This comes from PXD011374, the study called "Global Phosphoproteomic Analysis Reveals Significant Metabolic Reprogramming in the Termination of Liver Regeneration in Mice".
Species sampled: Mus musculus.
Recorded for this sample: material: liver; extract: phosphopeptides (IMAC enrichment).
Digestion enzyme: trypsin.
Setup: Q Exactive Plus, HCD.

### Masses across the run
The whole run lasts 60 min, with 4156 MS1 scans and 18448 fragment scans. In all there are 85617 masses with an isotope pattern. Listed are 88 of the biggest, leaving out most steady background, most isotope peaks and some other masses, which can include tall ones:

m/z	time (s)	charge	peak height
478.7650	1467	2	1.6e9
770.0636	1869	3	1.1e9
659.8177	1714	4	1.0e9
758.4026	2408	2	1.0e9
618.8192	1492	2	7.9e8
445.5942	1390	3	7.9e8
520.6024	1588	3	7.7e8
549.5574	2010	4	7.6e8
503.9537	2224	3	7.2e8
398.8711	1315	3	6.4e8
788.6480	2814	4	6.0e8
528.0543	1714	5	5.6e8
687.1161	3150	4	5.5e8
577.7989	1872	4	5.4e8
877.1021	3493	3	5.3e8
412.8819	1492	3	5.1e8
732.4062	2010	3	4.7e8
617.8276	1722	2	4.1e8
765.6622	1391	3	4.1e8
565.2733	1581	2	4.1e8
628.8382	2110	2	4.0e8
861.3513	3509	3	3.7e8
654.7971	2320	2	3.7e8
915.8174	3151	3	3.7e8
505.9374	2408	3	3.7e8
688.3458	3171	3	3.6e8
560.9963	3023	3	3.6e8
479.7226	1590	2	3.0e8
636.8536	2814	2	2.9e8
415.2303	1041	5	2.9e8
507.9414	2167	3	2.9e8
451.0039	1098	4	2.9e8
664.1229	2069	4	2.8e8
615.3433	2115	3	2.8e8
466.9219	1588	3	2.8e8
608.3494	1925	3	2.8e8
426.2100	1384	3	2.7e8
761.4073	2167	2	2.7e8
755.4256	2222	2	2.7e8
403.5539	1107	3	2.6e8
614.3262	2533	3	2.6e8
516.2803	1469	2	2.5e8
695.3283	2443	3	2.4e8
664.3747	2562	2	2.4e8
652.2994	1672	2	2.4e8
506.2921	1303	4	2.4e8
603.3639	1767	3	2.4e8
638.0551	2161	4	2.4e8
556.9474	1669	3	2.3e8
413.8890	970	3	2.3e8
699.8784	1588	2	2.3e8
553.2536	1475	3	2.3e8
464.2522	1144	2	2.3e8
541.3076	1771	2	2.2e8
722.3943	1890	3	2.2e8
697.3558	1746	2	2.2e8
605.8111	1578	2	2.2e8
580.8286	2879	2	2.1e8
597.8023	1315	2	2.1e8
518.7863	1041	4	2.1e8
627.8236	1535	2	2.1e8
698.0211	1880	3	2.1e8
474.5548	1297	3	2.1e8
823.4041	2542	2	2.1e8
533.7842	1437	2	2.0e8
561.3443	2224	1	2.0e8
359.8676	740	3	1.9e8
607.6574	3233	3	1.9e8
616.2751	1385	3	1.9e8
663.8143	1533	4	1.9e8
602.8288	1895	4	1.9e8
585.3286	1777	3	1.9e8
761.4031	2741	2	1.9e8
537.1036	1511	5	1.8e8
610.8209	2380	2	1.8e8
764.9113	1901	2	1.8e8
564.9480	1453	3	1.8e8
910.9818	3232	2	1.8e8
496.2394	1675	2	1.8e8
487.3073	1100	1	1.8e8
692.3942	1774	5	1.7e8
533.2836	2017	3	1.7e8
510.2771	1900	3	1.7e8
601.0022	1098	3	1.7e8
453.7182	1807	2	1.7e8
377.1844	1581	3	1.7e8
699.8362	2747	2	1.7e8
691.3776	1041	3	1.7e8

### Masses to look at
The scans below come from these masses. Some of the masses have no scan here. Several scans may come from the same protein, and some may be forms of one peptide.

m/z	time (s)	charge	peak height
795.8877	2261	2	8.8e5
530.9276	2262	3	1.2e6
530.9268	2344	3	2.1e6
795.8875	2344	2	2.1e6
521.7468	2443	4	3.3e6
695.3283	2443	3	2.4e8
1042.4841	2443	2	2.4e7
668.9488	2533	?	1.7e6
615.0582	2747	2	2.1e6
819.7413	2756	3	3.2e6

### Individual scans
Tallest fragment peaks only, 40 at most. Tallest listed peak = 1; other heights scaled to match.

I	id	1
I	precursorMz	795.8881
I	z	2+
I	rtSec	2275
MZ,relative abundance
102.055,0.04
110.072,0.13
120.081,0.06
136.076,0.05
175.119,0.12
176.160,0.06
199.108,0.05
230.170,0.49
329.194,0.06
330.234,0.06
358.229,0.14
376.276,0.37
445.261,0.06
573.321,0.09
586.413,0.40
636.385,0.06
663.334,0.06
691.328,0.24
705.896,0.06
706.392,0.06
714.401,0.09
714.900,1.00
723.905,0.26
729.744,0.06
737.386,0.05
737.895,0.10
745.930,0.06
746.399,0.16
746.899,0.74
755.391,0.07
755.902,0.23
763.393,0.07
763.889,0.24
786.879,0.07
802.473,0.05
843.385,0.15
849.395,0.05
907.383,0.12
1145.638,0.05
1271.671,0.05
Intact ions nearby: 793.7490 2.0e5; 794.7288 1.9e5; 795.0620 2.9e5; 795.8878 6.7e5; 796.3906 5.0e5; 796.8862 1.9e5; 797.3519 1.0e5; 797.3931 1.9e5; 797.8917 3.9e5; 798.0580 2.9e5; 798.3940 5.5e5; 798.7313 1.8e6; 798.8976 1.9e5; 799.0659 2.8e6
Hits:
- [+229.1629]-QSMDM[+15.9949]S[+79.9663]PIK[+229.1629] (firm, 99%)
Protein: ATP-dependent RNA helicase DHX8 (Dhx8, A2A4P0)
Labelled peaks: {"y(1)": 376.276, "y(3)": 586.413, "b(1)": 358.229, "b(2)": 445.261, "b(4)": 691.328, "y(5)-H3PO4": 802.473, "b(6)-H3PO4": 907.383, "a(1)": 330.234, "a(4)": 663.334, "parent-H3PO4++": 746.899, "parent-CH4SO++": 763.889, "parent-H2O++": 786.879, "intact tag": 230.170}

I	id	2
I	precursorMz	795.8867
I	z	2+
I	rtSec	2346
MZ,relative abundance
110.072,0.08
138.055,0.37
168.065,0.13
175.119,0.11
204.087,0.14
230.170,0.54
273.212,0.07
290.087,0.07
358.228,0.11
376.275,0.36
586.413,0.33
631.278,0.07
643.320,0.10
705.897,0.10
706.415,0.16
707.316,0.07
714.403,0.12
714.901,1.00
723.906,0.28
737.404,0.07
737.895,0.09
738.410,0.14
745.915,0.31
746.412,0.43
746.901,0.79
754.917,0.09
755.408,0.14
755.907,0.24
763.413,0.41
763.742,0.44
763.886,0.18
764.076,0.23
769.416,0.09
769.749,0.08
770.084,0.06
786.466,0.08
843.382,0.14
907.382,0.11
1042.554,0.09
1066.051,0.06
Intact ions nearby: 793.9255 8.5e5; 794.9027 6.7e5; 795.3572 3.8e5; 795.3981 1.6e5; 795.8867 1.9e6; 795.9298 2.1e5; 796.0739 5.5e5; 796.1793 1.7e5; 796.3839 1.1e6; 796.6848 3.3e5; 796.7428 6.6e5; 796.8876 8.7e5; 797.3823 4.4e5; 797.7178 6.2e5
The same precursor as scan 1. A modification may sit on another residue here, which would move the fragments between the two sites. Recurring here: scan 1's b(1), y(1) and y(3).
Hits:
- [+229.1629]-QSM[+15.9949]DMS[+79.9663]PIK[+229.1629] (firm, 98%)
Protein: ATP-dependent RNA helicase DHX8 (Dhx8, A2A4P0)
Labelled peaks: {"y(1)": 376.275, "y(3)": 586.413, "b(1)": 358.228, "b(4)": 707.316, "y(5)-H3PO4": 786.466, "b(4)-CH4SO": 643.320, "b(6)-H3PO4": 907.382, "parent-H3PO4++": 746.901, "parent-CH4SO++": 763.886, "intact tag": 230.170}

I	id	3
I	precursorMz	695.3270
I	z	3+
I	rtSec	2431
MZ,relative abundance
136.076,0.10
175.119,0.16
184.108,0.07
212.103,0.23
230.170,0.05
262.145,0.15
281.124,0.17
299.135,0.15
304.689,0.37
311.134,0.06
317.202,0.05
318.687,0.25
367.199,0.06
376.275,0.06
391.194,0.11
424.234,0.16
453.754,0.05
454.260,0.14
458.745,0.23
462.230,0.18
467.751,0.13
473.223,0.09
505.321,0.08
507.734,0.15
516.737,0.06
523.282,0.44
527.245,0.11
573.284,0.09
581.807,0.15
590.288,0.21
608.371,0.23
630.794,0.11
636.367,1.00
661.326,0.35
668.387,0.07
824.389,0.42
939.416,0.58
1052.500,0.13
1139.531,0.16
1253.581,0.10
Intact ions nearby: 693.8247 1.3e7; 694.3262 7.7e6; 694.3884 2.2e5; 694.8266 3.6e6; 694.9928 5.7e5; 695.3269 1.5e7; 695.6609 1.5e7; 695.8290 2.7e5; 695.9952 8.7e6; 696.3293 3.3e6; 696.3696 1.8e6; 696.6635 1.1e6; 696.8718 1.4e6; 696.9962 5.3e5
Hits:
- [+229.1629]-SHS[+79.9663]LPNSLDYAQASER (firm, 98%)
Protein: Regulator of microtubule dynamics protein 3 (Rmdn3, Q3UJU9)
Labelled peaks: {"y(1)": 175.119, "y(3)": 391.194, "y(4)": 462.230, "y(5)": 590.288, "y(6)": 661.326, "y(7)": 824.389, "y(8)": 939.416, "y(9)": 1052.500, "y(10)": 1139.531, "y(11)": 1253.581, "b(1)": 317.202, "b(2)": 454.260, "b(3)++": 311.134, "b(6)++": 473.223, "b(7)++": 516.737, "b(8)++": 573.284, "b(9)++": 630.794, "b(3)-H3PO4": 523.282, "b(3)-H3PO4++": 262.145, "b(4)-H3PO4": 636.367, "b(4)-H3PO4++": 318.687, "b(6)-H3PO4++": 424.234, "b(7)-H3PO4++": 467.751, "b(7)-H2O++": 507.734, "b(9)-H3PO4++": 581.807, "int PN-CO": 184.108, "int PN": 212.103, "int PNS-H2O": 281.124, "int PNS": 299.135, "int PNSLD": 527.245, "Y immonium": 136.076, "intact tag": 230.170}

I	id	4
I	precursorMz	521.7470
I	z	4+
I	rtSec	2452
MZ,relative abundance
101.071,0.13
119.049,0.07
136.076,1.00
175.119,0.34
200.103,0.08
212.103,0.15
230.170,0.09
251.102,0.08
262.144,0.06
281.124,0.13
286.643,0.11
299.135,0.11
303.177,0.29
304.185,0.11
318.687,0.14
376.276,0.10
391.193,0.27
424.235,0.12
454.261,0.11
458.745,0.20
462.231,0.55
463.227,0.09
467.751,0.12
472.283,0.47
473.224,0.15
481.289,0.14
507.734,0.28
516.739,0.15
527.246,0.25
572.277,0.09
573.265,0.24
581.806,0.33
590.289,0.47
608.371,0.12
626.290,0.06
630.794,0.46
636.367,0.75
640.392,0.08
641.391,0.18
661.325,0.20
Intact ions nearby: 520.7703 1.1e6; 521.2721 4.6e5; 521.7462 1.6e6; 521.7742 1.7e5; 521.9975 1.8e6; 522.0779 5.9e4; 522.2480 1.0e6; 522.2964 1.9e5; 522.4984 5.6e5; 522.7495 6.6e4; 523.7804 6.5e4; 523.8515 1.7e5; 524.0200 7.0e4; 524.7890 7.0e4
Same neutral mass as scan 3, in a different charge state and at about the same time. The peaks in common include that scan's b(6)++, b(7)++, b(9)++, y(1), y(3), y(4), y(5) and y(6).
Hits:
- [+229.1629]-SHS[+79.9663]LPNSLDYAQASER (good, 85%)
- [+229.1629]-S[+79.9663]HSLPNSLDYAQASER (speculative, 15%)
The doubt is over which residue is modified.
Protein: Regulator of microtubule dynamics protein 3 (Rmdn3, Q3UJU9)
Labelled peaks (best match): {"y(1)": 175.119, "y(3)": 391.193, "y(4)": 462.231, "y(5)": 590.289, "y(6)": 661.325, "b(2)": 454.261, "b(6)++": 473.224, "b(7)++": 516.739, "b(9)++": 630.794, "y(5)-H2O": 572.277, "y(5)-NH3": 573.265, "y(5)-H2O++": 286.643, "b(3)-H3PO4++": 262.144, "b(4)-H3PO4": 636.367, "b(4)-H3PO4++": 318.687, "b(6)-H3PO4++": 424.235, "b(7)-H3PO4++": 467.751, "b(7)-H2O++": 507.734, "b(9)-H3PO4++": 581.806, "int AQ": 200.103, "int PN": 212.103, "int PNS-H2O": 281.124, "int PNS": 299.135, "int PNSLD": 527.246, "Q immonium": 101.071, "Y immonium": 136.076, "intact tag": 230.170}

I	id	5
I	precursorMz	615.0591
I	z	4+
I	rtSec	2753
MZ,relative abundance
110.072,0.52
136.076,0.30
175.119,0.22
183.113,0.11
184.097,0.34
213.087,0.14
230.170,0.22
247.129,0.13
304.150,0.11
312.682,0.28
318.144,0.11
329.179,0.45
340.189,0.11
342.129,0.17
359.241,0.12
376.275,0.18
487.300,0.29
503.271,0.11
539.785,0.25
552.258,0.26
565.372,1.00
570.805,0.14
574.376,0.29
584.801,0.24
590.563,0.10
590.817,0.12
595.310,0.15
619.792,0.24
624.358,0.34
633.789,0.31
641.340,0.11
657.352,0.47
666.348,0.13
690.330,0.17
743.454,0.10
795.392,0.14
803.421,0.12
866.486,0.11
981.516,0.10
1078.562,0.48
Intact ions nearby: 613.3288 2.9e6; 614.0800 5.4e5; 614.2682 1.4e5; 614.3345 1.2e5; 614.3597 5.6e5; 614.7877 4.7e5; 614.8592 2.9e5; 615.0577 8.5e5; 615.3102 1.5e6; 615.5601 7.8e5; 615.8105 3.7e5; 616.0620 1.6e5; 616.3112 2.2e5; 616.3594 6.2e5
Hits:
- [+229.1629]-DRSS[+79.9663]PPPGYIPDELHQIAR (good, 85%)
- [+229.1629]-DRS[+79.9663]SPPPGYIPDELHQIAR (speculative, 10%)
The doubt is over which residue is modified.
Protein: mitogen-activated protein kinase kinase kinase (Map3k2, G5E8L8)
Labelled peaks (best match): {"y(1)": 175.119, "y(3)": 359.241, "y(4)": 487.300, "y(5)": 624.358, "y(5)++": 312.682, "y(7)": 866.486, "y(8)": 981.516, "y(9)": 1078.562, "y(9)++": 539.785, "y(14)++": 803.421, "b(8)++": 552.258, "b(9)++": 633.789, "b(10)++": 690.330, "b(4)-H3PO4": 657.352, "b(4)-H3PO4++": 329.179, "b(8)-H3PO4++": 503.271, "b(9)-H3PO4++": 584.801, "b(10)-H3PO4++": 641.340, "parent-H3PO4++++": 590.563, "int PD": 213.087, "int PGY": 318.144, "int PDE": 342.129, "H immonium": 110.072, "Y immonium": 136.076, "intact tag": 230.170, "parent-H3PO4++++ isotope": 590.817}

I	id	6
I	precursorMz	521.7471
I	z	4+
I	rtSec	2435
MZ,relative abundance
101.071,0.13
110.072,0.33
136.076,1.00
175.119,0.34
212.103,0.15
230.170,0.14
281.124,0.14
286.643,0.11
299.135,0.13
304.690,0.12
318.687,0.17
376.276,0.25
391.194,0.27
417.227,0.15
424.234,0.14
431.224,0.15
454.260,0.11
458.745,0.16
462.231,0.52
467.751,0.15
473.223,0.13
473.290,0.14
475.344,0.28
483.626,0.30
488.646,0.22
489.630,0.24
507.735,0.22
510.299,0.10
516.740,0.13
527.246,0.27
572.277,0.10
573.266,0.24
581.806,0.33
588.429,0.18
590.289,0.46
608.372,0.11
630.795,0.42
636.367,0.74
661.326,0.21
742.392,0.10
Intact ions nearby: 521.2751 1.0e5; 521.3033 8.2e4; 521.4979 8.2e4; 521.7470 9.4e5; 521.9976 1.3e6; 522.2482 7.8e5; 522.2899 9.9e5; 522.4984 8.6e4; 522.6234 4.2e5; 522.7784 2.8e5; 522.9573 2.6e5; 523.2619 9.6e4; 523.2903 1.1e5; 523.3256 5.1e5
The same neutral mass as scan 3, in a different charge state and at about the same time. Recurring here: scan 3's b(6)++, b(7)++, b(9)++, y(1), y(3), y(4), y(5) and y(6).
Hits:
- [+229.1629]-SHS[+79.9663]LPNSLDYAQASER (good, 90%)
- [+229.1629]-S[+79.9663]HSLPNSLDYAQASER (speculative, 5%)
The doubt is over which residue is modified.
Protein: Regulator of microtubule dynamics protein 3 (Rmdn3, Q3UJU9)
Labelled peaks (best match): {"y(1)": 175.119, "y(3)": 391.194, "y(4)": 462.231, "y(5)": 590.289, "y(6)": 661.326, "b(2)": 454.260, "b(6)++": 473.223, "b(7)++": 516.740, "b(9)++": 630.795, "y(5)-H2O": 572.277, "y(5)-NH3": 573.266, "y(5)-H2O++": 286.643, "b(4)-H3PO4": 636.367, "b(4)-H3PO4++": 318.687, "b(6)-H3PO4++": 424.234, "b(7)-H3PO4++": 467.751, "b(7)-H2O++": 507.735, "b(9)-H3PO4++": 581.806, "int PN": 212.103, "int PNS-H2O": 281.124, "int PNS": 299.135, "int PNSLD": 527.246, "Q immonium": 101.071, "H immonium": 110.072, "Y immonium": 136.076, "intact tag": 230.170}

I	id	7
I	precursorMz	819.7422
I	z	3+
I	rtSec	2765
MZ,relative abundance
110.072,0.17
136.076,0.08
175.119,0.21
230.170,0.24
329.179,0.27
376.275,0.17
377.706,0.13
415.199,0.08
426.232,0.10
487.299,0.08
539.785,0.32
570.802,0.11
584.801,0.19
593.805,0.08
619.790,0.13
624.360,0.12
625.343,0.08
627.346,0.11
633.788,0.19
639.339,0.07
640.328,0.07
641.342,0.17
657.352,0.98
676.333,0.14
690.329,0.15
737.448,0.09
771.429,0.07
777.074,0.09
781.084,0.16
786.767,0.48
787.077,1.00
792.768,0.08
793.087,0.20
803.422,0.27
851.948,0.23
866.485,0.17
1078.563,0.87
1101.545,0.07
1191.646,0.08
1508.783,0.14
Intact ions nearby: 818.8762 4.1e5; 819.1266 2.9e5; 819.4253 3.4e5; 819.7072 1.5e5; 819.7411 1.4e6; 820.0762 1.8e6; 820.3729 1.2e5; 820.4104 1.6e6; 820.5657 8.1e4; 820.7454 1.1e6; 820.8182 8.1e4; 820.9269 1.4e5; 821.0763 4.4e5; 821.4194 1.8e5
The same neutral mass as scan 5, in a different charge state and at about the same time. Shared peaks include that scan's b(10)++, y(1), y(4), y(5), y(7), y(9), y(9)++ and y(14)++.
Hits:
- [+229.1629]-DRSS[+79.9663]PPPGYIPDELHQIAR (good, 95%)
Protein: mitogen-activated protein kinase kinase kinase (Map3k2, G5E8L8)
Labelled peaks: {"y(1)": 175.119, "y(4)": 487.299, "y(5)": 624.360, "y(6)": 737.448, "y(7)": 866.485, "y(9)": 1078.563, "y(9)++": 539.785, "y(10)": 1191.646, "y(13)": 1508.783, "y(14)++": 803.422, "y(15)++": 851.948, "b(9)++": 633.788, "b(10)++": 690.329, "b(4)-H3PO4": 657.352, "b(4)-H3PO4++": 329.179, "b(5)-H3PO4++": 377.706, "b(6)-H3PO4++": 426.232, "b(9)-H3PO4++": 584.801, "b(10)-H3PO4++": 641.342, "parent-H3PO4+++": 787.077, "int PPGY": 415.199, "H immonium": 110.072, "Y immonium": 136.076, "intact tag": 230.170}

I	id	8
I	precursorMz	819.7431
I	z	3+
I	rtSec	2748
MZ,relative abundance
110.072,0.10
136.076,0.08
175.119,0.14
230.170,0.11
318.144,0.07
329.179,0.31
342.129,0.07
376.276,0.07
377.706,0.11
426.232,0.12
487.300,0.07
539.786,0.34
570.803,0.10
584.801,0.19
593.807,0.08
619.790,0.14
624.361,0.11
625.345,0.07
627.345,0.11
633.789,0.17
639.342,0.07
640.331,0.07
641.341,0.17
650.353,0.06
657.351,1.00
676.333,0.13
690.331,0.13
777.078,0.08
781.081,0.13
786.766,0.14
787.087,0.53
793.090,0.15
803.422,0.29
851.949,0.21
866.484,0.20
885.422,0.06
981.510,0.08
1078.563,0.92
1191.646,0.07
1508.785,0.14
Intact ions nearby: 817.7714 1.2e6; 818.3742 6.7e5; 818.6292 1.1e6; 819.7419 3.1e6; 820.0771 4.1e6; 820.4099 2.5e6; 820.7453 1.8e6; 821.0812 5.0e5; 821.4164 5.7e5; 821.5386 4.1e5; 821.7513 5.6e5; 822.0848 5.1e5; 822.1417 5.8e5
The same neutral mass as scan 5, in a different charge state and at about the same time. Recurring here: scan 5's y(1), y(4), y(5), y(7), y(8), y(9), y(9)++ and y(14)++.
Hits:
- [+229.1629]-DRSS[+79.9663]PPPGYIPDELHQIAR (good, 95%)
Protein: mitogen-activated protein kinase kinase kinase (Map3k2, G5E8L8)
Labelled peaks: {"y(1)": 175.119, "y(4)": 487.300, "y(5)": 624.361, "y(7)": 866.484, "y(8)": 981.510, "y(9)": 1078.563, "y(9)++": 539.786, "y(10)": 1191.646, "y(13)": 1508.785, "y(14)++": 803.422, "y(15)++": 851.949, "b(9)++": 633.789, "b(10)++": 690.331, "b(4)-H3PO4": 657.351, "b(4)-H3PO4++": 329.179, "b(5)-H3PO4++": 377.706, "b(6)-H3PO4++": 426.232, "b(9)-H3PO4++": 584.801, "b(10)-H3PO4++": 641.341, "parent-H3PO4+++": 787.087, "int PGY": 318.144, "int PDE": 342.129, "H immonium": 110.072, "Y immonium": 136.076, "intact tag": 230.170}

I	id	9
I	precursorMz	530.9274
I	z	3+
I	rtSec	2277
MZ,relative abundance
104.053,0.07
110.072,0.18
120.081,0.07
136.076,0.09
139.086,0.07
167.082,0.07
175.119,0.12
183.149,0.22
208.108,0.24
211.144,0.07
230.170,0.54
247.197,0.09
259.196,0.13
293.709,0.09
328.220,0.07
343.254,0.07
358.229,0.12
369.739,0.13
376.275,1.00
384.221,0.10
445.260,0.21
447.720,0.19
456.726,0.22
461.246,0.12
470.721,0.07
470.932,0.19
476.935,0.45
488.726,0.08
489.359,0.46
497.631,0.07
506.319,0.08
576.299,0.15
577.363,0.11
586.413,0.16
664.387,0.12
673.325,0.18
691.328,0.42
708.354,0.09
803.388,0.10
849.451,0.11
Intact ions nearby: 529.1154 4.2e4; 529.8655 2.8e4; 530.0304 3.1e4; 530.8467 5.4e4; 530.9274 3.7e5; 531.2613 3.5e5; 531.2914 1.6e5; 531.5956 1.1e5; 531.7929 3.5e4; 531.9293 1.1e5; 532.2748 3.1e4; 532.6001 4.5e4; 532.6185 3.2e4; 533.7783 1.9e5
Same neutral mass as scan 1, in a different charge state and at about the same time. The peaks in common include scan 1's b(1), b(2), b(4), y(1) and y(3).
Hits:
- [+229.1629]-QSMDM[+15.9949]S[+79.9663]PIK[+229.1629] (firm, 99%)
Protein: ATP-dependent RNA helicase DHX8 (Dhx8, A2A4P0)
Labelled peaks: {"y(1)": 376.275, "y(2)": 489.359, "y(3)": 586.413, "y(3)++": 293.709, "b(1)": 358.229, "b(2)": 445.260, "b(3)": 576.299, "b(4)": 691.328, "y(4)-H3PO4++": 328.220, "int PI-CO": 183.149, "int PI": 211.144, "M immonium": 104.053, "intact tag": 230.170}

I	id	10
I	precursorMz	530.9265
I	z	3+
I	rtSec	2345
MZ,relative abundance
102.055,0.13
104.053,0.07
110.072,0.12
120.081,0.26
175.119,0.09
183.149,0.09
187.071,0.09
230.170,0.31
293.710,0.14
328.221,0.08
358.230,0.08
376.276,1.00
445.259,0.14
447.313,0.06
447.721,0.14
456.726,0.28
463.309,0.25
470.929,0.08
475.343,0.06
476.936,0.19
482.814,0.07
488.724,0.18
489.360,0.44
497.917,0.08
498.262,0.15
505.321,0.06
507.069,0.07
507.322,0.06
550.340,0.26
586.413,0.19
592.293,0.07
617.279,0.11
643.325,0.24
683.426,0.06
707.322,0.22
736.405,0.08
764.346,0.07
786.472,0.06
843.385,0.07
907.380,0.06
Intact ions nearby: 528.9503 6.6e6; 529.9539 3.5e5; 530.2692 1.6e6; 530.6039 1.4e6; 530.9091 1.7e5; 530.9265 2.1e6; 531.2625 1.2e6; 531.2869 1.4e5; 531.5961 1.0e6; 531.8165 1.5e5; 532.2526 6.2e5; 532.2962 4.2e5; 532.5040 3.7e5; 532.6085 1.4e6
Same neutral mass as scan 2, in a different charge state and at about the same time. Recurring here: that scan's b(1), b(4), y(1) and y(3).
Hits:
- [+229.1629]-QSM[+15.9949]DMS[+79.9663]PIK[+229.1629] (firm, 99%)
Protein: ATP-dependent RNA helicase DHX8 (Dhx8, A2A4P0)
Labelled peaks: {"y(1)": 376.276, "y(2)": 489.360, "y(3)": 586.413, "y(3)++": 293.710, "y(8)++": 617.279, "b(1)": 358.230, "b(2)": 445.259, "b(3)": 592.293, "b(4)": 707.322, "y(4)-H3PO4++": 328.221, "y(5)-H3PO4": 786.472, "b(4)-CH4SO": 643.325, "b(6)-H3PO4": 907.380, "parent-H3PO4+++": 498.262, "M immonium": 104.053, "intact tag": 230.170}

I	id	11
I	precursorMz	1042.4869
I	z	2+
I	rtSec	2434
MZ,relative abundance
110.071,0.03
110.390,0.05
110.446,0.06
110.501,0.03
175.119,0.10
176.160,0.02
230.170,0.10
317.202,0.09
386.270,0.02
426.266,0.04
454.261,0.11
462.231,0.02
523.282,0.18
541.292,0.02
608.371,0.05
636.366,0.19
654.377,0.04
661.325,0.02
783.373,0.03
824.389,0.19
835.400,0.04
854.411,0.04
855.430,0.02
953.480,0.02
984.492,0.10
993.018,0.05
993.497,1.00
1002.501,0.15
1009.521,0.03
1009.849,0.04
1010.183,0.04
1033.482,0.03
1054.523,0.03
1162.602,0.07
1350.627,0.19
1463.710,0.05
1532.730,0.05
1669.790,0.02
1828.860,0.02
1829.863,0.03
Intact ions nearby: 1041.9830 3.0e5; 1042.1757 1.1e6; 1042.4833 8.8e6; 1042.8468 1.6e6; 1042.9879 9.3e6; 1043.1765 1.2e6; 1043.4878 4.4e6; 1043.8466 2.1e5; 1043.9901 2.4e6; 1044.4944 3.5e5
Same neutral mass as scan 6, at another charge and at about the same time. The peaks in common include that scan's b(2), y(1), y(4) and y(6).
Hits:
- [+229.1629]-SHS[+79.9663]LPNSLDYAQASER (good, 90%)
- [+229.1629]-SHSLPNS[+79.9663]LDYAQASER (speculative, 10%)
The doubt is over which residue is modified.
Protein: Regulator of microtubule dynamics protein 3 (Rmdn3, Q3UJU9)
Labelled peaks (best match): {"y(1)": 175.119, "y(4)": 462.231, "y(6)": 661.325, "y(7)": 824.389, "y(12)": 1350.627, "y(13)": 1463.710, "b(1)": 317.202, "b(2)": 454.261, "y(14)-H3PO4": 1532.730, "y(15)-H3PO4": 1669.790, "y(15)-H3PO4++": 835.400, "b(3)-H3PO4": 523.282, "b(4)-H3PO4": 636.366, "b(9)-H3PO4": 1162.602, "a(2)": 426.266, "parent-H3PO4++": 993.497, "parent-H2O++": 1033.482, "H immonium": 110.071, "intact tag": 230.170}

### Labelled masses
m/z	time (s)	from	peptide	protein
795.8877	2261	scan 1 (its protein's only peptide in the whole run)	[+229.1629]-QSMDM[+15.9949]S[+79.9663]PIK[+229.1629]	Dhx8 (rests on one peptide)
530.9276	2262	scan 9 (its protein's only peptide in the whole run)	[+229.1629]-QSMDM[+15.9949]S[+79.9663]PIK[+229.1629]	Dhx8 (rests on one peptide)
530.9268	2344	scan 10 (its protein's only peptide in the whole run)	[+229.1629]-QSM[+15.9949]DMS[+79.9663]PIK[+229.1629]	Dhx8 (rests on one peptide)
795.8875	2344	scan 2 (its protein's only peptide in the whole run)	[+229.1629]-QSM[+15.9949]DMS[+79.9663]PIK[+229.1629]	Dhx8 (rests on one peptide)
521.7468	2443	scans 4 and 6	[+229.1629]-SHS[+79.9663]LPNSLDYAQASER (site uncertain)	Rmdn3
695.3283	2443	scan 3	[+229.1629]-SHS[+79.9663]LPNSLDYAQASER	Rmdn3
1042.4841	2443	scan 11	[+229.1629]-SHS[+79.9663]LPNSLDYAQASER (site uncertain)	Rmdn3
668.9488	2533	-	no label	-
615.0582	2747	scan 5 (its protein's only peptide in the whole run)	[+229.1629]-DRSS[+79.9663]PPPGYIPDELHQIAR (site uncertain)	Map3k2 (rests on one peptide)
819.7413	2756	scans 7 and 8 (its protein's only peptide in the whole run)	[+229.1629]-DRSS[+79.9663]PPPGYIPDELHQIAR	Map3k2 (rests on one peptide)